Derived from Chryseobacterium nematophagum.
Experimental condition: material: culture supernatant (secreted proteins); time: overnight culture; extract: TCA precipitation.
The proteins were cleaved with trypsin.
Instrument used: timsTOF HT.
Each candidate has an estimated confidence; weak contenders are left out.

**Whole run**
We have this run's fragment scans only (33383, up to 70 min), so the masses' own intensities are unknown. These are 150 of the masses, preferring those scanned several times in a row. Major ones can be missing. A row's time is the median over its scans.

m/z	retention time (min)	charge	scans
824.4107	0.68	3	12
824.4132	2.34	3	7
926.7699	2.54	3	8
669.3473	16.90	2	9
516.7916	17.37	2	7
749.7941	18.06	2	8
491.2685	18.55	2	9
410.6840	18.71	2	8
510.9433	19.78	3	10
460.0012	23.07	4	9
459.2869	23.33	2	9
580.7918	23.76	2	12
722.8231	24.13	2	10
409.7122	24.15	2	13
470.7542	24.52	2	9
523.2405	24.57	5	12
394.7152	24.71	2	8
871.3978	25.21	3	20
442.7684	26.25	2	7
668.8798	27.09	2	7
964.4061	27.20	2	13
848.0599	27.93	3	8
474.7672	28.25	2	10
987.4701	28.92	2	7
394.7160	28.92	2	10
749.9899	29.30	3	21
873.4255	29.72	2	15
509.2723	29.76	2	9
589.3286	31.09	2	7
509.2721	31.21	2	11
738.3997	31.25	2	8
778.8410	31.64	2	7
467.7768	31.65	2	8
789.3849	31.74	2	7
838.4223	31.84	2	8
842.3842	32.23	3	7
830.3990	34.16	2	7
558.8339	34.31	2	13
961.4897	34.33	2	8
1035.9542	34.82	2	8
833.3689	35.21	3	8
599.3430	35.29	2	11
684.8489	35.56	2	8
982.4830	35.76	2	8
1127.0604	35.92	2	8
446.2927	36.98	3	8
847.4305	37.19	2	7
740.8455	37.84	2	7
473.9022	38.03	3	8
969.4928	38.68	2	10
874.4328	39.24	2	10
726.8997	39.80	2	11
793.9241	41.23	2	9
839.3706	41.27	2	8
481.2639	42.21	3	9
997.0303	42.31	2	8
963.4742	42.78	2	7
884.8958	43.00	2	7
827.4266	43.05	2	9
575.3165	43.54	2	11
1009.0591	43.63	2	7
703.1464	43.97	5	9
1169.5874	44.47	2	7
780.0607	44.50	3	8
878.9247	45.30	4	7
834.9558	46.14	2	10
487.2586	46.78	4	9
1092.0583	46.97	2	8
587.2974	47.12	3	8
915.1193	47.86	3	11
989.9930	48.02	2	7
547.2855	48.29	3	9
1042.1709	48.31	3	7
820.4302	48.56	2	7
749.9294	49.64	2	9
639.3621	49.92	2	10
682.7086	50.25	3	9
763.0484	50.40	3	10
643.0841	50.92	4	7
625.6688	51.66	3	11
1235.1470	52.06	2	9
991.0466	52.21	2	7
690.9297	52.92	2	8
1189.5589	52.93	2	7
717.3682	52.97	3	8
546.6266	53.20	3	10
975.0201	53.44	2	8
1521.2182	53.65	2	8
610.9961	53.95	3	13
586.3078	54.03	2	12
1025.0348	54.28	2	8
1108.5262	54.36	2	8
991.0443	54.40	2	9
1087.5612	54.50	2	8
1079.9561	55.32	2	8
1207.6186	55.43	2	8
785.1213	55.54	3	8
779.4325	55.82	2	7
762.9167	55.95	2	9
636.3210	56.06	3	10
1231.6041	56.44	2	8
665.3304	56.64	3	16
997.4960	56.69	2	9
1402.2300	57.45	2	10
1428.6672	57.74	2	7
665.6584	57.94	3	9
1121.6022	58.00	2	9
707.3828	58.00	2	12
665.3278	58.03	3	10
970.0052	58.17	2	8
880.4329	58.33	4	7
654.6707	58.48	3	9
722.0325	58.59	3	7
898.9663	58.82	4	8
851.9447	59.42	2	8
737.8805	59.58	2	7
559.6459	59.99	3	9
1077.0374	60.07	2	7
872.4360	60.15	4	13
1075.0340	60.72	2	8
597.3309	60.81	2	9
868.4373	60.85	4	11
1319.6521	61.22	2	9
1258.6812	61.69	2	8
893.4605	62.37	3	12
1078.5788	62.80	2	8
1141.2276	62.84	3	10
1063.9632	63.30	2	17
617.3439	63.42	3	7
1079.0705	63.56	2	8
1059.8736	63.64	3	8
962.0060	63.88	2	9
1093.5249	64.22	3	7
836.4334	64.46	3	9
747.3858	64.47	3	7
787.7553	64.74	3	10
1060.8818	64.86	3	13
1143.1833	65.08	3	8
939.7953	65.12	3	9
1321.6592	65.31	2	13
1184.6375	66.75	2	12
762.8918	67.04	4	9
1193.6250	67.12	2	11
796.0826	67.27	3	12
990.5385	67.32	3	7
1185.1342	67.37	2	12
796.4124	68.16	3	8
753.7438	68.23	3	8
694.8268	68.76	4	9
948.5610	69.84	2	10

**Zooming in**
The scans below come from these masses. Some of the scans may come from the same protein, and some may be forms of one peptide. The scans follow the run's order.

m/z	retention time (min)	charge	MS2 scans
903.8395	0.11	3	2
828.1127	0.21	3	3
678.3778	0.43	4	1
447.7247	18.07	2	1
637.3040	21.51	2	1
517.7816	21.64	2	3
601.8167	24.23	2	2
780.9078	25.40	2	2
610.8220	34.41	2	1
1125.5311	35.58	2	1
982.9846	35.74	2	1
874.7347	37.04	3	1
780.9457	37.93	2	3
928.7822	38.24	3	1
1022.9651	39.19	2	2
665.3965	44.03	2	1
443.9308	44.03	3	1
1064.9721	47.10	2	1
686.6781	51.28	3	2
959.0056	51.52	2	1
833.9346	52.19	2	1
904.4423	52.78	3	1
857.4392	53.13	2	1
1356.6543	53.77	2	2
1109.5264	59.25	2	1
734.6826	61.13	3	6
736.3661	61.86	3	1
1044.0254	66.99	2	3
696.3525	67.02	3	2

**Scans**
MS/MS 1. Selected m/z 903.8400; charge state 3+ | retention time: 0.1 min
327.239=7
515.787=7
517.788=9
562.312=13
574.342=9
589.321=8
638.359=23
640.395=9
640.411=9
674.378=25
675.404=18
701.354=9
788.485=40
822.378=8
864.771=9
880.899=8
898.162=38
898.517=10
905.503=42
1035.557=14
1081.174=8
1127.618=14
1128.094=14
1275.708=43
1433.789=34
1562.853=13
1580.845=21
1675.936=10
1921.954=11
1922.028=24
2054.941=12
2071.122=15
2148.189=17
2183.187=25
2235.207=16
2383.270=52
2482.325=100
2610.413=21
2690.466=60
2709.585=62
Rank 1: VKVEAIGEAHIQASFNNIIISLTNK
Certainty: very high
Also possible: none in contention
From: Small ribosomal subunit protein uS11 (rpsK, A0A3M7LEJ6)
Annotation:
mz,ion
2482.325,y23
2383.270,y22
1275.708,b12
788.485,y7
898.162,precursor-NH3(3+)
1433.789,b14
2183.187,y20
1922.028,b18
638.359,b12(2+)
2610.413,y24
1580.845,b15
675.404,y6
2148.189,b20
2235.207,b21
1035.557,y19(2+)
1127.618,y21(2+)
1562.853,y14
562.312,y5
1675.936,y15
640.395,b6
517.788,b10(2+)
327.239,b3

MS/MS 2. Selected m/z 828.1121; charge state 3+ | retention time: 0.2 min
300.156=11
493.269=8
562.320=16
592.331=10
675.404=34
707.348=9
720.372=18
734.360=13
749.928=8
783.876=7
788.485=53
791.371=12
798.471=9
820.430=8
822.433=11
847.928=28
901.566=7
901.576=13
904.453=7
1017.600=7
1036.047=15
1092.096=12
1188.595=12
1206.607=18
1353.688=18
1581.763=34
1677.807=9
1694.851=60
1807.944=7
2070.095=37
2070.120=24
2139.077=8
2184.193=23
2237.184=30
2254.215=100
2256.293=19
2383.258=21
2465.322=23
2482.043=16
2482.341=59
Against scan 1, this peptide measures about 227.18 Da lighter. The peaks in common include scan 1's y5, y6, y7 and y22. Shifted by that mass: that scan's b14 to 1206.607 (b12 here), b15 to 1353.688 (b13 here), b18 to 1694.851 (b16 here).
Rank 1: VEAIGEAHIQASFNNIIISLTNK
Certainty: very high
Also possible: none in contention
From: Small ribosomal subunit protein uS11 (rpsK, A0A3M7LEJ6)
Annotation:
mz,ion
2254.215,y21
1694.851,b16
2482.341,precursor
788.485,y7
2070.095,y19
1581.763,b15
675.404,y6
2237.184,y21-NH3
847.928,b16(2+)
2383.258,y22
1206.607,b12
1353.688,b13
562.320,y5
901.576,y8
734.360,b14(2+)
1092.096,y20(2+)
1188.595,b12-H2O
300.156,b3
822.433,precursor-NH3(3+)
1677.807,b16-NH3
1807.944,b17

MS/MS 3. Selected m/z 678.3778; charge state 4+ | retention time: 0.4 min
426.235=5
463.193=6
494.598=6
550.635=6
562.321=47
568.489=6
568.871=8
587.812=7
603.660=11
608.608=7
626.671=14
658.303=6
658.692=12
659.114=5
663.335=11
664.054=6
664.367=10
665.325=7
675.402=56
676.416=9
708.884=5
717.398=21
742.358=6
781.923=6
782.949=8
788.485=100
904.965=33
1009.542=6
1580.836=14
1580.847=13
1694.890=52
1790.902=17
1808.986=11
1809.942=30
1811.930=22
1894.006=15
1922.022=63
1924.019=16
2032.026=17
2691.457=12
Rank 1: VKVEAIGEAHIQASFNNIIISLTNK as its M+1 isotope
Certainty: moderate
Also possible: VKVEAIGEAHIQASFN(+0.98)NIIISLTNK [very low]; VKVEAIGEAHIQASFNN(+0.98)IIISLTNK [very low]
From: Small ribosomal subunit protein uS11 (rpsK, A0A3M7LEJ6)
Annotation (top candidate):
mz,ion
788.485,y7
1922.022,b18
675.402,y6
1694.890,b16
562.321,y5
904.965,b17(2+)
717.398,b14(2+)
1790.902,b17-H2O
1580.847,b15
603.660,b17(3+)
781.923,y14(2+)
463.193,int(SFNN)
1009.542,b19-NH3(2+)
708.884,b14-NH3(2+)

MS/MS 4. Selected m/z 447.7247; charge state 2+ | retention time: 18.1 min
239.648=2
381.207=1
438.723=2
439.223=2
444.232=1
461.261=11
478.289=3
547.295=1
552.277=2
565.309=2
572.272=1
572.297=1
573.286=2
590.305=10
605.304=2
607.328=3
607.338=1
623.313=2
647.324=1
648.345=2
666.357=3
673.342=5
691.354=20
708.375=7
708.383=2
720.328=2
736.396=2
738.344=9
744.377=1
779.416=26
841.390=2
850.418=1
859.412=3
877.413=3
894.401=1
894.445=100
Rank 1: DATEFRR
Certainty: high
Also possible: none in contention
From: Class I SAM-dependent methyltransferase (D1632_03440, A0A3M7LFZ7)
Annotation:
mz,ion
894.445,precursor
779.416,y6
691.354,y5-NH3
461.261,y3-NH3
590.305,y4-NH3
708.375,y5
478.289,y3
607.328,y4
720.328,b6
381.207,y6-H2O(2+)

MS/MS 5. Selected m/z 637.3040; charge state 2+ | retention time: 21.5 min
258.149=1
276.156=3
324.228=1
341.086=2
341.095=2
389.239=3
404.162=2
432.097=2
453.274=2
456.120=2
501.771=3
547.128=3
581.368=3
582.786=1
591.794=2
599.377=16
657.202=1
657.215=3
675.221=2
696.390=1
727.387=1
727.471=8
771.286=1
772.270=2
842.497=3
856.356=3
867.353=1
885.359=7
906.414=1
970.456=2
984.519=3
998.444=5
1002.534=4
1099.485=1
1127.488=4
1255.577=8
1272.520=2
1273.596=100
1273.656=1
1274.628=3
Rank 1: unknown

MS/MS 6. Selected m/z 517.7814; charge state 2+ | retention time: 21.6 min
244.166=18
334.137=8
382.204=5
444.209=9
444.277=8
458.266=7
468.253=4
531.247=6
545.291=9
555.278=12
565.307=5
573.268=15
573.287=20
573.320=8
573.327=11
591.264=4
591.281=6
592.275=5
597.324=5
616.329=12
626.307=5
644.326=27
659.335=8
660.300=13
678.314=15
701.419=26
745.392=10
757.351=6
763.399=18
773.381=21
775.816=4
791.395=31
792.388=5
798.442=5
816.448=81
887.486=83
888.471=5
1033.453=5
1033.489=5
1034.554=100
Rank 1: FADKESLPK
Certainty: very high
Also possible: none in contention
From: Class I SAM-dependent methyltransferase (D1632_03440, A0A3M7LFZ7)
Annotation:
mz,ion
1034.554,precursor
887.486,y8
816.448,y7
791.395,b7
701.419,y6
773.381,b7-H2O
763.399,a7
244.166,y2
573.268,b5-H2O
678.314,b6
660.300,b6-H2O
573.327,y5
444.209,int(ADKE)
334.137,b3
444.277,y4
591.281,b5
798.442,y7-H2O

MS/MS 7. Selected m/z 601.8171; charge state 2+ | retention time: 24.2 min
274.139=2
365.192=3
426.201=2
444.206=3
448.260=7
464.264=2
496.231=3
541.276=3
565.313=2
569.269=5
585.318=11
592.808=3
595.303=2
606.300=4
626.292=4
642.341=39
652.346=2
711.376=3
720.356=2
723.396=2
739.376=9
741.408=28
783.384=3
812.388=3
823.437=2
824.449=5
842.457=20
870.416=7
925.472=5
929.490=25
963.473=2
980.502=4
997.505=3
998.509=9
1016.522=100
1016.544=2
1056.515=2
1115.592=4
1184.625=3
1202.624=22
Rank 1: SVSSTVGHGLMK
Certainty: very high
Also possible: none in contention
From: Diphosphomevalonate decarboxylase (D1632_07835, A0A3M7LBT9)
Annotation:
mz,ion
1016.522,y10
642.341,y6
741.408,y7
929.490,y9
1202.624,precursor
842.457,y8
585.318,y5
998.509,y10-H2O
448.260,y4
925.472,b10
824.449,y8-H2O
1115.592,y11
812.388,b9
365.192,int(GHGL)
592.808,precursor-H2O(2+)
444.206,b5-H2O
274.139,b3
1056.515,b11

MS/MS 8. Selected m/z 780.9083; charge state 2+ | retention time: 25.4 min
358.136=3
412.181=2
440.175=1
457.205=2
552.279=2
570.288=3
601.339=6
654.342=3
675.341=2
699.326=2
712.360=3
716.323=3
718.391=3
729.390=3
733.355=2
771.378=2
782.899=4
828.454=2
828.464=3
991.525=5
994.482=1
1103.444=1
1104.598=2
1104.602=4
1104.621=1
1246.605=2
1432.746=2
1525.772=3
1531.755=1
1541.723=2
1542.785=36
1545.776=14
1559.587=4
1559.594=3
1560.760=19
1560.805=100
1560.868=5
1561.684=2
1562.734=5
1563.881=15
Rank 1: QNDVLYVQPDKNK
Certainty: very high
Also possible: none in contention
From: Polysaccharide export protein (D1632_06560, A0A3M7LCQ0)
Annotation:
mz,ion
1560.805,precursor
601.339,y5
991.525,y8
1104.602,y9
716.323,b6-NH3
358.136,b3
729.390,y6
712.360,y6-NH3
570.288,b5
828.454,y7
733.355,b6
457.205,b4
1432.746,y12
552.279,b5-H2O
440.175,b4-NH3

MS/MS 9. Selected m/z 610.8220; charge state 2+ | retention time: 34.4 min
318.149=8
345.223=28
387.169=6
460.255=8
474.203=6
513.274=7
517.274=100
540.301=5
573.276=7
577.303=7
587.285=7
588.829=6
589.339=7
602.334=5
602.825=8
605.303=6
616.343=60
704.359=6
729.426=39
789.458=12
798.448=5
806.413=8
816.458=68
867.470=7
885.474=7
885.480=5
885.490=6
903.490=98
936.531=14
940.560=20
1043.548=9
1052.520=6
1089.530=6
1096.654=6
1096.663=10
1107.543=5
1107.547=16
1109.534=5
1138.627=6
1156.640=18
Rank 1: LGM(+15.99)SSLVGDIGR
Certainty: very high
Also possible: none in contention
From: DUF6089 domain-containing protein (D1632_00630, A0A3M7LG67)
Annotation:
mz,ion
517.274,y5
903.490,y9
816.458,y8
616.343,y6
729.426,y7
345.223,y3
1107.547,y11
1043.548,y11-CH4SO
460.255,y4
318.149,b3
587.285,b6-H2O
577.303,a6
1089.530,y11-H2O
474.203,b5-H2O
704.359,b7
387.169,b4-H2O
605.303,b6
885.480,y9-H2O
798.448,y8-H2O

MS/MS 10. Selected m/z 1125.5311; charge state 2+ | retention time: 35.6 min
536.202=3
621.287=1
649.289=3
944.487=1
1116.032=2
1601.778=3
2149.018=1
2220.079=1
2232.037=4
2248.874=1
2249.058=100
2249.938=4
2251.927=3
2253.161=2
Rank 1: YEDQIPANPSISYTLHNC(+57.02)K
Certainty: low
Also possible: none in contention
From: Diphosphomevalonate decarboxylase (D1632_07835, A0A3M7LBT9), if the peptide is right
Annotation:
mz,ion
649.289,b5
536.202,b4
1601.778,y14
621.287,a5

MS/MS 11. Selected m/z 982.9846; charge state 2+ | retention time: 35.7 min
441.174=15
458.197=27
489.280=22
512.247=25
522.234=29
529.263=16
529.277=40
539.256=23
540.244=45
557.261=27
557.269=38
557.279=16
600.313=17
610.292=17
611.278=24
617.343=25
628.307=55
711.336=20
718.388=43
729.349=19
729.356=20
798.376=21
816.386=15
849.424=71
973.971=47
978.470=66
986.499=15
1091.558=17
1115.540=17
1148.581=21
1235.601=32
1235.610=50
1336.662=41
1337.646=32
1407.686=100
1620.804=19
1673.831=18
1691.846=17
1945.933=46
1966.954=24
Rank 1: ASNAGGVATSGLEMTQNSIR as its M+1 isotope
Certainty: high
Also possible: none in contention
From: Glutamate dehydrogenase (D1632_02655, A0A3M7LH66)
Annotation:
mz,ion
1407.686,y13
849.424,y7
978.470,y8
628.307,b8
973.971,precursor-NH3(2+)
540.244,b7-NH3
718.388,y6
1336.662,y12
529.277,a7
557.269,b7
1235.601,y11
458.197,b6
617.343,y5
611.278,b8-NH3
539.256,b7-H2O
489.280,y4
1148.581,y10
798.376,b10-H2O
711.336,b9-H2O
729.349,b9
1620.804,y16
1673.831,y17-H2O
1691.846,y17
1115.540,b13
600.313,y5-NH3
610.292,b8-H2O
1091.558,y9
441.174,b6-NH3
816.386,b10
986.499,b12

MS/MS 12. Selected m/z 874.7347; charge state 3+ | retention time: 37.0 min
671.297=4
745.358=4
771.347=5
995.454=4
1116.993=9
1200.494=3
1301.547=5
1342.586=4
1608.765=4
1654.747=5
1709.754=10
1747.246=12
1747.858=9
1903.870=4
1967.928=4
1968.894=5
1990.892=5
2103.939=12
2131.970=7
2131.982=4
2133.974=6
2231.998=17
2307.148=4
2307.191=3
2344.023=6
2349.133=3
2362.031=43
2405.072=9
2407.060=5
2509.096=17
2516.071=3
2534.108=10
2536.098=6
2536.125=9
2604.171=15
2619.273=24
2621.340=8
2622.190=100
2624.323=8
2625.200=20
Rank 1: IFEENSTFDVVHYDSDKSYNGR
Certainty: high
Also possible: none in contention
From: Class I SAM-dependent methyltransferase (D1632_03440, A0A3M7LFZ7)
Annotation:
mz,ion
2622.190,precursor
2362.031,y20
2509.096,y21
2103.939,y18
1116.993,y19(2+)
2344.023,y20-H2O
1654.747,y14
995.454,y17(2+)
671.297,y11(2+)

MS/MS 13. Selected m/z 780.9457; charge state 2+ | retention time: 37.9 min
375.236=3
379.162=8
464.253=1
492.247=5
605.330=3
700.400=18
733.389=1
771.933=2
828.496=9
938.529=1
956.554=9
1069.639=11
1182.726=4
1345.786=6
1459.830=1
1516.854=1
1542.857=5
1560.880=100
Rank 1: TNYILQKPLDLSR
Certainty: very high
Also possible: none in contention
From: DUF6089 domain-containing protein (D1632_00630, A0A3M7LG67)
Annotation:
mz,ion
1560.880,precursor
700.400,y6
1069.639,y9
828.496,y7
956.554,y8
379.162,b3
1345.786,y11
492.247,b4
1182.726,y10
375.236,y3
605.330,b5
771.933,precursor-H2O(2+)
733.389,b6
1459.830,y12
464.253,a4

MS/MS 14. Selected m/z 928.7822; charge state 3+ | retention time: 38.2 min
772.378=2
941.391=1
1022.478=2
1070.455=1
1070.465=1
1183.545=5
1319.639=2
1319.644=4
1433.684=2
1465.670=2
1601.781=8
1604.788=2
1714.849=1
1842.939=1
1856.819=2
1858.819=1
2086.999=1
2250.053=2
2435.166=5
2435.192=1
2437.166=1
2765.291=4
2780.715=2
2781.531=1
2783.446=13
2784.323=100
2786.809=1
Rank 1: YWGKYEDQIPANPSISYTLHNC(+57.02)K
Certainty: high
Also possible: none in contention
From: Diphosphomevalonate decarboxylase (D1632_07835, A0A3M7LBT9)
Annotation:
mz,ion
2784.323,precursor
1601.781,y14
1183.545,b9
2435.166,y21
1022.478,y8
1319.639,y11
772.378,y6
2250.053,y19
1465.670,b12
1433.684,y12
1070.455,b8
1842.939,y16
1714.849,y15
2086.999,y18

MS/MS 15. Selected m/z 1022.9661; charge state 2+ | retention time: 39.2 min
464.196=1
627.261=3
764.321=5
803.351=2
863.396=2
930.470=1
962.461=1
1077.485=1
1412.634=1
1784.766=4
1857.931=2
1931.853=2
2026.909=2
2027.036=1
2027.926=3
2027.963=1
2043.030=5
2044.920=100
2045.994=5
Relative to scan 12, the neutral mass is about 577.26 Da lighter. Moved by the same mass: scan 12's y14 to 1077.485 (y9 here), y20 to 1784.766 (y15 here), y21 to 1931.853 (y16 here).
Rank 1: IFEENSTFDVVHYDSDK
Certainty: very high
Also possible: none in contention
From: Class I SAM-dependent methyltransferase (D1632_03440, A0A3M7LFZ7)
Annotation:
mz,ion
2044.920,precursor
764.321,y6
1784.766,y15
627.261,y5
1931.853,y16
863.396,y7
803.351,b7-H2O
1077.485,y9
962.461,y8
464.196,y4
1412.634,y12

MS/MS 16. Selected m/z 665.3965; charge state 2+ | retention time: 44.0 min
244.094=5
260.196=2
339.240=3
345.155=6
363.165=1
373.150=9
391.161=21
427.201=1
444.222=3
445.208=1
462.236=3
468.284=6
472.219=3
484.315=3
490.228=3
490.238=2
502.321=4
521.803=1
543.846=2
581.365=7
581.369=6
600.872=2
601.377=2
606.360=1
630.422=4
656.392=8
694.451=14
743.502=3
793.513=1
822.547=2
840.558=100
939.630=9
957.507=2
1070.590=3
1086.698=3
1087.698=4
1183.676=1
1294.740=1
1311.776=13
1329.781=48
Rank 1: ENFVPLKEILK
Certainty: very high
Also possible: none in contention
From: Diphosphomevalonate decarboxylase (D1632_07835, A0A3M7LBT9)
Annotation:
mz,ion
840.558,y7
1329.781,precursor
391.161,b3
694.451,int(PLKEIL)
373.150,b3-H2O
939.630,y8
656.392,precursor-H2O(2+)
581.369,int(PLKEI)
468.284,int(PLKE)
244.094,b2
502.321,y4
630.422,y5
1070.590,b9
490.228,b4
743.502,y6
462.236,a4
472.219,b4-H2O
484.315,y4-H2O
339.240,int(PLK)
1086.698,y9
822.547,y7-H2O
957.507,b8
601.377,y10(2+) 13C
600.872,y10(2+)
543.846,y9(2+)
260.196,y2
363.165,a3
1183.676,b10

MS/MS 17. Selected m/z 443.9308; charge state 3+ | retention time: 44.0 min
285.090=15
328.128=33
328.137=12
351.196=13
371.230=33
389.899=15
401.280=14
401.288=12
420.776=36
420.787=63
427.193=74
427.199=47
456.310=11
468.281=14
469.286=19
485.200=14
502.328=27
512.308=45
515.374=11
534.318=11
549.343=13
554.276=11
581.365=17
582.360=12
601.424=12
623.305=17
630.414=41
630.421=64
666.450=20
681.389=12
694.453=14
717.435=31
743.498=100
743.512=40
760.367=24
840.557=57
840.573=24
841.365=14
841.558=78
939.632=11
Same neutral mass as scan 16, in a different charge state and at about the same time. Shared peaks include that scan's y4, y5, y6, y7 and y8.
Rank 1: ENFVPLKEILK
Certainty: very high
Also possible: none in contention
From: Diphosphomevalonate decarboxylase (D1632_07835, A0A3M7LBT9)
Annotation:
mz,ion
743.498,y6
630.421,y5
840.557,y7
420.776,y7(2+)
371.230,int(LKE)
502.328,y4
581.365,int(PLKEI)
468.281,int(PLKE)
694.453,int(PLKEIL)
939.632,y8

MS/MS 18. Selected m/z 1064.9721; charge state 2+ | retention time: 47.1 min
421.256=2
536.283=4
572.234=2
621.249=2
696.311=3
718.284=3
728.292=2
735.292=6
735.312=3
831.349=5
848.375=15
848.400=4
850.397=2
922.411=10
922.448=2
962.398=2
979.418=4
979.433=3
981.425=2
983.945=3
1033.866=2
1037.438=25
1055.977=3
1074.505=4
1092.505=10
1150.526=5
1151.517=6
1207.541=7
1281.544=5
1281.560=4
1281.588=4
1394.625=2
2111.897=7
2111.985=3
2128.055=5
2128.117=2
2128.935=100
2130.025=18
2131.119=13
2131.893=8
Rank 1: YAEEQNLMIDPEC(+57.02)DFVR
Certainty: very high
Also possible: none in contention
From: N-acetyltransferase (D1631_12490, A0A3M7TGI0)
Annotation:
mz,ion
2128.935,precursor
1037.438,y8
848.375,b7
1092.505,b9
922.411,y7
1207.541,b10
735.292,b6
1150.526,y9
831.349,b7-NH3
536.283,y4
979.418,b8
1281.560,y10
1074.505,b9-H2O
1055.977,precursor-H2O(2+)
696.311,y5
621.249,b5
962.398,b8-NH3
421.256,y3
1394.625,y11

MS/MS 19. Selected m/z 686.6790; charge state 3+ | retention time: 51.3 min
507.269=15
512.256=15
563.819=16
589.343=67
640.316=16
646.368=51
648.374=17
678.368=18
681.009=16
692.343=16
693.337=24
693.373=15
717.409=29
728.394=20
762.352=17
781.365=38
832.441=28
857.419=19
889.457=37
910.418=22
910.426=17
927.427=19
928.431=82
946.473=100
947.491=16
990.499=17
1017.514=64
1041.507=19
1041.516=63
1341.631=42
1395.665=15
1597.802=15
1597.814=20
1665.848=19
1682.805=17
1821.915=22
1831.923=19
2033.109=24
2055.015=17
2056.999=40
Rank 1: LAHGWDTFLAGGDAGPGFIR
Certainty: high
Also possible: none in contention
From: GEVED domain-containing protein (D1632_14010, A0A3M7L7G9)
Annotation:
mz,ion
946.473,y10
928.431,b8
589.343,y5
1017.514,y11
1041.516,b9
646.368,y6
1341.631,b13
781.365,b7
889.457,y9
717.409,y7
832.441,y8
910.418,b8-H2O
681.009,precursor-NH3(3+)
512.256,b9-H2O(2+)

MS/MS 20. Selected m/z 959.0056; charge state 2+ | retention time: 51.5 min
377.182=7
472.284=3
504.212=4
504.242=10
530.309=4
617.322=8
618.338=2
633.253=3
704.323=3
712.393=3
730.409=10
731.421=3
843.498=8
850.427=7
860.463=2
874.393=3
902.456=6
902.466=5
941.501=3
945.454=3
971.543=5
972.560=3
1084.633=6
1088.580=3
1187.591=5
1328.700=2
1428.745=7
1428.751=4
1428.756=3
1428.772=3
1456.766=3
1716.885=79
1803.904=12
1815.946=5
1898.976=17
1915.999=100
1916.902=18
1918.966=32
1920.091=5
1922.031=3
Rank 1: ISPYQDELQILIDNQK
Certainty: very high
Also possible: none in contention
From: N-acetyltransferase (D1631_12490, A0A3M7TGI0)
Annotation:
mz,ion
1716.885,y14
1803.904,y15
730.409,y6
504.242,y4
617.322,y5
843.498,y7
850.427,y14-NH3(2+)
1084.633,y9
902.456,y15(2+)
1187.591,b10
971.543,y8
633.253,int(PYQDE)
1456.766,y12
712.393,y6-H2O
704.323,b6
1328.700,y11

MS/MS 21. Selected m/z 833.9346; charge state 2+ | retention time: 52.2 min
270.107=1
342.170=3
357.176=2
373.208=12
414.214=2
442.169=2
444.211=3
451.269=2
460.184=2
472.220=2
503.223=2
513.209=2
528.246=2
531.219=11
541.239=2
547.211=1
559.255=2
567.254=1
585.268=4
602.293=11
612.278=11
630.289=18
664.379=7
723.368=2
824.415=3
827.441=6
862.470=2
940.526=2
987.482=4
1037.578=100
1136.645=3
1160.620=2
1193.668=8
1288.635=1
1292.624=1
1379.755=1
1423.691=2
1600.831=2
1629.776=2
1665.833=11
Rank 1: ASEWGVPIYGGVLYR
Certainty: very high
Also possible: none in contention
From: DUF6089 domain-containing protein (D1632_00630, A0A3M7LG67)
Annotation:
mz,ion
1037.578,y9
630.289,b6
602.293,a6
612.278,b6-H2O
531.219,b5
1193.668,y11
664.379,y6
827.441,y7
1136.645,y10
513.209,b5-H2O
460.184,int(SEWG)
940.526,y8
451.269,y3
503.223,a5
472.220,int(EWGV)
1379.755,y12
270.107,b3-H2O

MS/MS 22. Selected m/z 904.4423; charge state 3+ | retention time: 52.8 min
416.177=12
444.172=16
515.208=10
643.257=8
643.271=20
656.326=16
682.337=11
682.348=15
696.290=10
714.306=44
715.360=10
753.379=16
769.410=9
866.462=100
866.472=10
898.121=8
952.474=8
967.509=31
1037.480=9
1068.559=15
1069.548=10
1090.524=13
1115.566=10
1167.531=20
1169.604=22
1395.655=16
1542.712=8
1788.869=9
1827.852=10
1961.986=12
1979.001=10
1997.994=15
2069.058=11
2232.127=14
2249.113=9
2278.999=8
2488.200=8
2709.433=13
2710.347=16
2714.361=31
Rank 1: DGDGVAQAPINELDFTTTPIYSTGTK
Certainty: high
Also possible: none in contention
From: DUF6089 domain-containing protein (D1632_00630, A0A3M7LG67)
Annotation:
mz,ion
866.462,y8
714.306,b8
967.509,y9
1169.604,y11
643.271,b7
1167.531,b12
1395.655,b14
444.172,b5
656.326,y6
1997.994,y18
1068.559,y10
416.177,a5
2069.058,y19
682.337,int(PINELD)
1827.852,b18-H2O
515.208,b6
696.290,b8-H2O
769.410,y7
1542.712,b15

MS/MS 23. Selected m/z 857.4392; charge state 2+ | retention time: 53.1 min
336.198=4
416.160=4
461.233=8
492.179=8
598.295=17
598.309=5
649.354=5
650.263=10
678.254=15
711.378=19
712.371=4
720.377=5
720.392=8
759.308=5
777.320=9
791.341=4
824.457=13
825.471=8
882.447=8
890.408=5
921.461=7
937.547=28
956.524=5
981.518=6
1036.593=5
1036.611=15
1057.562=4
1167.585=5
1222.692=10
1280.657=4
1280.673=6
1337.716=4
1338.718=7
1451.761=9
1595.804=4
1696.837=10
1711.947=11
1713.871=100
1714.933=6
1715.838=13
Rank 1: DFNDWVLLIHEGQK
Certainty: very high
Also possible: none in contention
From: Diphosphomevalonate decarboxylase (D1632_07835, A0A3M7LBT9)
Annotation:
mz,ion
937.547,y8
711.378,y6
598.295,y5
678.254,b5
1036.611,y9
824.457,y7
1222.692,y10
777.320,b6
1451.761,y12
492.179,b4
461.233,y4
890.408,b7
759.308,b6-H2O
1337.716,y11
Looks chimeric with: VVHDNFGIVEGLMTTVHATTATQK, 3+, precursor 857.11. Ions: y6 649.354, y7 720.392, b8 882.447, b9 981.518, y10 1057.562, b11 1167.585, b12 1280.657

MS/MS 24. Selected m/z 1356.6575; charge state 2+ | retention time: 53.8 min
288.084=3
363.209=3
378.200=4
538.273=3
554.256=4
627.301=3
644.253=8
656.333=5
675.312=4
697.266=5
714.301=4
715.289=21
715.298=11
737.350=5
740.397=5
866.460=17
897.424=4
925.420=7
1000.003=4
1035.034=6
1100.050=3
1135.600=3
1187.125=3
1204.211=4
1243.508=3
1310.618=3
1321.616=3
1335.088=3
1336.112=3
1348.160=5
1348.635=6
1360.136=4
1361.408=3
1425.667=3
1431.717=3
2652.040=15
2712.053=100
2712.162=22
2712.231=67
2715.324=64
Compared with scan 22, the neutral mass is about 1.00 Da heavier. The peaks in common include scan 22's y6 and y8. Moved by the same mass: that scan's b7 to 644.253, b8 to 715.289.
Rank 1: DGDGVAQ(+0.98)APINELDFTTTPIYSTGTK
Certainty: moderate
Also possible: none in contention
From: DUF6089 domain-containing protein (D1632_00630, A0A3M7LG67), if the peptide is right
Annotation:
mz,ion
715.289,b8
866.460,y8
644.253,b7
925.420,b10
1035.034,y19(2+)
656.333,y6
1348.160,precursor-NH3(2+)
697.266,b8-H2O
1431.717,y13
288.084,b3

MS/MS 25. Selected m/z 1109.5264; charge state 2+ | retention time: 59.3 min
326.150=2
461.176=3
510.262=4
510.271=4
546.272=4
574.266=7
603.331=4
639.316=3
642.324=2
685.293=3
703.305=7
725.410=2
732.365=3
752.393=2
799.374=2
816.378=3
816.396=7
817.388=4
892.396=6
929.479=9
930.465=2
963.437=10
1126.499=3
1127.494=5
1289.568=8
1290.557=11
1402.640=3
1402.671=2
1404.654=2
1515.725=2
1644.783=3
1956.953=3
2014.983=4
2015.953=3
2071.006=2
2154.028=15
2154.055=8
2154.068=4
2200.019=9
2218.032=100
Rank 1: M(+15.99)GGAGALELIYYAC(+57.02)EFTHAK
Certainty: very high
Also possible: none in contention
From: Class I SAM-dependent methyltransferase (D1632_03440, A0A3M7LFZ7)
Annotation:
mz,ion
2218.032,precursor
963.437,y8
929.479,b10
1289.568,y10
816.396,b9
574.266,b7
703.305,b8
892.396,y7
603.331,y5
546.272,a7
510.271,b7-CH4SO
1126.499,y9
461.176,b6
685.293,b8-H2O
732.365,y6
1956.953,y17
1644.783,y13
1402.640,y11
1515.725,y12
752.393,b9-CH4SO
2071.006,y19

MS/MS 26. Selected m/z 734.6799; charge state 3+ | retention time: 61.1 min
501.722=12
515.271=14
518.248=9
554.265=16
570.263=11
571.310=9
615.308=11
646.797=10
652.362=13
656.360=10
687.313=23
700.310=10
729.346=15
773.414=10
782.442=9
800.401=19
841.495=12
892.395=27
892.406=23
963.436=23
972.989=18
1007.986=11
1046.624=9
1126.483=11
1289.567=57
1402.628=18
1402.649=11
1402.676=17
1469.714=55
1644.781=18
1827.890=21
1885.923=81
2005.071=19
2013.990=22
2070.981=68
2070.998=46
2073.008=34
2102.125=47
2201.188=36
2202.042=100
Relative to scan 25, the neutral mass is about 16.02 Da lighter. Shared peaks include scan 25's y7, y8, y10, y11, y13 and y19.
Rank 1: MGGAGALELIYYAC(+57.02)EFTHAK
Certainty: high
Also possible: none in contention
From: Class I SAM-dependent methyltransferase (D1632_03440, A0A3M7LFZ7)
Annotation:
mz,ion
2202.042,precursor
1885.923,y16
1289.567,y10
2070.998,y19
892.395,y7
687.313,b8
963.436,y8
2013.990,y18
800.401,b9
1644.781,y13
1402.649,y11

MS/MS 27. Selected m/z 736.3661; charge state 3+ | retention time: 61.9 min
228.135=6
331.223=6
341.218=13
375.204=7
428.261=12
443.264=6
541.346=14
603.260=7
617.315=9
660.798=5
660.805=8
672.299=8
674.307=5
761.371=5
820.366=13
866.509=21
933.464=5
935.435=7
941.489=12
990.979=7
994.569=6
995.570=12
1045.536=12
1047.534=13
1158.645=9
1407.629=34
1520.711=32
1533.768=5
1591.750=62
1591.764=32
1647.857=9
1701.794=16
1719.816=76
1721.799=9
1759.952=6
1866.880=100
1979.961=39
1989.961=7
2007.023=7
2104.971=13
Rank 1: LNIFQALSLAGDMTDNGDRR
Certainty: high
Also possible: none in contention
From: Polysaccharide export protein (D1632_06560, A0A3M7LCQ0)
Annotation:
mz,ion
1866.880,y17
1719.816,y16
1591.750,y15
1979.961,y18
1407.629,y13
1520.711,y14
1701.794,y16-H2O
341.218,b3
617.315,y5
660.805,y12(2+)
375.204,int(NIF)
331.223,y2
228.135,b2

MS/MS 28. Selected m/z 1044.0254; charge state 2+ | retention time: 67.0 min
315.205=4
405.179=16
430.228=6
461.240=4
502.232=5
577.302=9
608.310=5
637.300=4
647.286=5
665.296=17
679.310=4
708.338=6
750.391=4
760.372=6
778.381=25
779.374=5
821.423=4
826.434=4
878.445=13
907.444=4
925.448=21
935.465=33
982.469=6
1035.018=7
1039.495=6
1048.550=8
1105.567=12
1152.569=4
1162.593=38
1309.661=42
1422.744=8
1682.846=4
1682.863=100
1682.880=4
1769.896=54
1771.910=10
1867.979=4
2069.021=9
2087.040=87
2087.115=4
Rank 1: SMVSPYIFGGIGGLMFDAPK
Certainty: very high
Also possible: none in contention
From: DUF6089 domain-containing protein (D1632_00630, A0A3M7LG67)
Annotation:
mz,ion
1682.863,y16
2087.040,precursor
1769.896,y17
1309.661,y13
1162.593,y12
935.465,y9
778.381,b7
925.448,b8
665.296,b6
405.179,b4
878.445,y8
1105.567,y11
577.302,y5
1422.744,y14
1048.550,y10
1035.018,precursor-H2O(2+)
430.228,y4
982.469,b9
760.372,b7-H2O
1039.495,b10
708.338,y6
647.286,b6-H2O
502.232,b5
907.444,b8-H2O
461.240,int(SPYI)
637.300,a6
821.423,y7
1152.569,b11
315.205,y3

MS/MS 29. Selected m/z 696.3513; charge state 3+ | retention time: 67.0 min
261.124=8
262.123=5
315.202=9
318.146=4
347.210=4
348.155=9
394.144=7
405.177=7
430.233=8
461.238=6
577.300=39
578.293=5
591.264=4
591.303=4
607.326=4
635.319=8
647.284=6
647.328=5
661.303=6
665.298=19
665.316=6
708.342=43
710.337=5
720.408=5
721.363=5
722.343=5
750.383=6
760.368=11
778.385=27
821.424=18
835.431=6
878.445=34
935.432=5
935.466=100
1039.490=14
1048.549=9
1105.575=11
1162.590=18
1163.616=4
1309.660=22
Same neutral mass as scan 28, at another charge and at about the same time. Shared peaks include scan 28's y6, y7, y8, y9, y10, y11, y12 and y13.
Rank 1: SMVSPYIFGGIGGLMFDAPK
Certainty: very high
Also possible: none in contention
From: DUF6089 domain-containing protein (D1632_00630, A0A3M7LG67)
Annotation:
mz,ion
935.466,y9
708.342,y6
577.300,y5
878.445,y8
778.385,b7
1309.660,y13
665.298,b6
821.424,y7
1162.590,y12
1039.490,b10
1105.575,y11
760.368,b7-H2O
1048.549,y10
348.155,int(SPY)
315.202,y3
635.319,int(PYIFGG)
430.233,y4
261.124,int(PY)
405.177,b4
394.144,int(MFD)
750.383,a7
461.238,int(SPYI)
647.284,b6-H2O
318.146,b3

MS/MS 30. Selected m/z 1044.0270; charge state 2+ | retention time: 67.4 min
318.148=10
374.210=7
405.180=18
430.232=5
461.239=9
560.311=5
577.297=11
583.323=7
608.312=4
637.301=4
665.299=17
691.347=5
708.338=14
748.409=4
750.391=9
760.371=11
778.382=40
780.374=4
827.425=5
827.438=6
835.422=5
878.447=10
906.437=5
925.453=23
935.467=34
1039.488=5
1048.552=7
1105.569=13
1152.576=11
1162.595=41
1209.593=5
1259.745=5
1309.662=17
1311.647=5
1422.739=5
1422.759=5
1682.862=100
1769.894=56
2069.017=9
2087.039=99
The same precursor as scan 28 and at about the same time. Shared peaks include that scan's y9, y10, y11, y12, y13, y14, y16 and y17.
Rank 1: SMVSPYIFGGIGGLMFDAPK
Certainty: very high
Also possible: none in contention
From: DUF6089 domain-containing protein (D1632_00630, A0A3M7LG67)
Annotation:
mz,ion
1682.862,y16
2087.039,precursor
1769.894,y17
1162.595,y12
778.382,b7
935.467,y9
925.453,b8
405.180,b4
1309.662,y13
665.299,b6
708.338,y6
1105.569,y11
1152.576,b11
577.297,y5
760.371,b7-H2O
318.148,b3
878.447,y8
750.391,a7
461.239,int(SPYI)
1048.552,y10
374.210,int(PYI)
1039.488,b10
430.232,y4
1209.593,b12
1422.739,y14
637.301,a6

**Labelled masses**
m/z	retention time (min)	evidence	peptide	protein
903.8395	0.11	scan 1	VKVEAIGEAHIQASFNNIIISLTNK	rpsK
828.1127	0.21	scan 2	VEAIGEAHIQASFNNIIISLTNK	rpsK
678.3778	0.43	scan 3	VKVEAIGEAHIQASFNNIIISLTNK as its M+1 isotope (modification uncertain)	rpsK
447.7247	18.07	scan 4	DATEFRR	Class I SAM-dependent methyltransferase (A0A3M7LFZ7)
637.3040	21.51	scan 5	unlabelled	-
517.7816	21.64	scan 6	FADKESLPK	Class I SAM-dependent methyltransferase (A0A3M7LFZ7)
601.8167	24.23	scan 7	SVSSTVGHGLMK	Diphosphomevalonate decarboxylase (A0A3M7LBT9)
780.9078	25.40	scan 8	QNDVLYVQPDKNK	Polysaccharide export protein (A0A3M7LCQ0)
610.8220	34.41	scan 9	LGM(+15.99)SSLVGDIGR	DUF6089 domain-containing protein (A0A3M7LG67)
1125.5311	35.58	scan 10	YEDQIPANPSISYTLHNC(+57.02)K (uncertain)	Diphosphomevalonate decarboxylase (A0A3M7LBT9), if the peptide is right
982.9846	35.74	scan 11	ASNAGGVATSGLEMTQNSIR as its M+1 isotope	Glutamate dehydrogenase (A0A3M7LH66)
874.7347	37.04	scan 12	IFEENSTFDVVHYDSDKSYNGR	Class I SAM-dependent methyltransferase (A0A3M7LFZ7)
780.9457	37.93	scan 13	TNYILQKPLDLSR	DUF6089 domain-containing protein (A0A3M7LG67)
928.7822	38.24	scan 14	YWGKYEDQIPANPSISYTLHNC(+57.02)K	Diphosphomevalonate decarboxylase (A0A3M7LBT9)
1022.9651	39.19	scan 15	IFEENSTFDVVHYDSDK	Class I SAM-dependent methyltransferase (A0A3M7LFZ7)
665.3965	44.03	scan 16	ENFVPLKEILK	Diphosphomevalonate decarboxylase (A0A3M7LBT9)
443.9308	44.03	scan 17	ENFVPLKEILK	Diphosphomevalonate decarboxylase (A0A3M7LBT9)
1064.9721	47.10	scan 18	YAEEQNLMIDPEC(+57.02)DFVR	N-acetyltransferase (A0A3M7TGI0)
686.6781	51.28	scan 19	LAHGWDTFLAGGDAGPGFIR	GEVED domain-containing protein (A0A3M7L7G9)
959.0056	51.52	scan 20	ISPYQDELQILIDNQK	N-acetyltransferase (A0A3M7TGI0)
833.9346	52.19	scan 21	ASEWGVPIYGGVLYR	DUF6089 domain-containing protein (A0A3M7LG67)
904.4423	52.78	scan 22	DGDGVAQAPINELDFTTTPIYSTGTK	DUF6089 domain-containing protein (A0A3M7LG67)
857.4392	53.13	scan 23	DFNDWVLLIHEGQK	Diphosphomevalonate decarboxylase (A0A3M7LBT9)
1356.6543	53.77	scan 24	DGDGVAQ(+0.98)APINELDFTTTPIYSTGTK (uncertain)	DUF6089 domain-containing protein (A0A3M7LG67), if the peptide is right
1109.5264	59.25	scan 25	M(+15.99)GGAGALELIYYAC(+57.02)EFTHAK	Class I SAM-dependent methyltransferase (A0A3M7LFZ7)
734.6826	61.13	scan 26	MGGAGALELIYYAC(+57.02)EFTHAK	Class I SAM-dependent methyltransferase (A0A3M7LFZ7)
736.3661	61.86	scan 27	LNIFQALSLAGDMTDNGDRR	Polysaccharide export protein (A0A3M7LCQ0)
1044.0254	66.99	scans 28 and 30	SMVSPYIFGGIGGLMFDAPK	DUF6089 domain-containing protein (A0A3M7LG67)
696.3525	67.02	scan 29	SMVSPYIFGGIGGLMFDAPK	DUF6089 domain-containing protein (A0A3M7LG67)

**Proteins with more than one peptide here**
- Scans 1, 2 and 3: 2 peptides of Small ribosomal subunit protein uS11 (rpsK, A0A3M7LEJ6). These scans cover residues 13-37 of its 129 residues.
- Scans 4, 6, 12, 15, 25 and 26: 5 peptides of Class I SAM-dependent methyltransferase (D1632_03440, A0A3M7LFZ7). These scans cover residues 67-73, 93-112 and 172-202 of its 256 residues.
- Scans 7, 14, 16, 17 and 23: 4 peptides of Diphosphomevalonate decarboxylase (D1632_07835, A0A3M7LBT9). These scans cover residues 32-54, 202-227 and 241-251 of its 352 residues. Scan 10 may belong here too.
- Scans 8 and 27: 2 peptides of Polysaccharide export protein (D1632_06560, A0A3M7LCQ0). These scans cover residues 166-185 and 220-232 of its 264 residues.
- Scans 9, 13, 21, 22, 28, 29 and 30: 5 peptides of DUF6089 domain-containing protein (D1632_00630, A0A3M7LG67). These scans cover residues 30-69, 130-149 and 159-184 of its 297 residues. Scan 24 may belong here too.
- Scans 18 and 20: 2 peptides of N-acetyltransferase (D1631_12490, A0A3M7TGI0). These scans cover residues 8-23 and 63-79 of its 95 residues.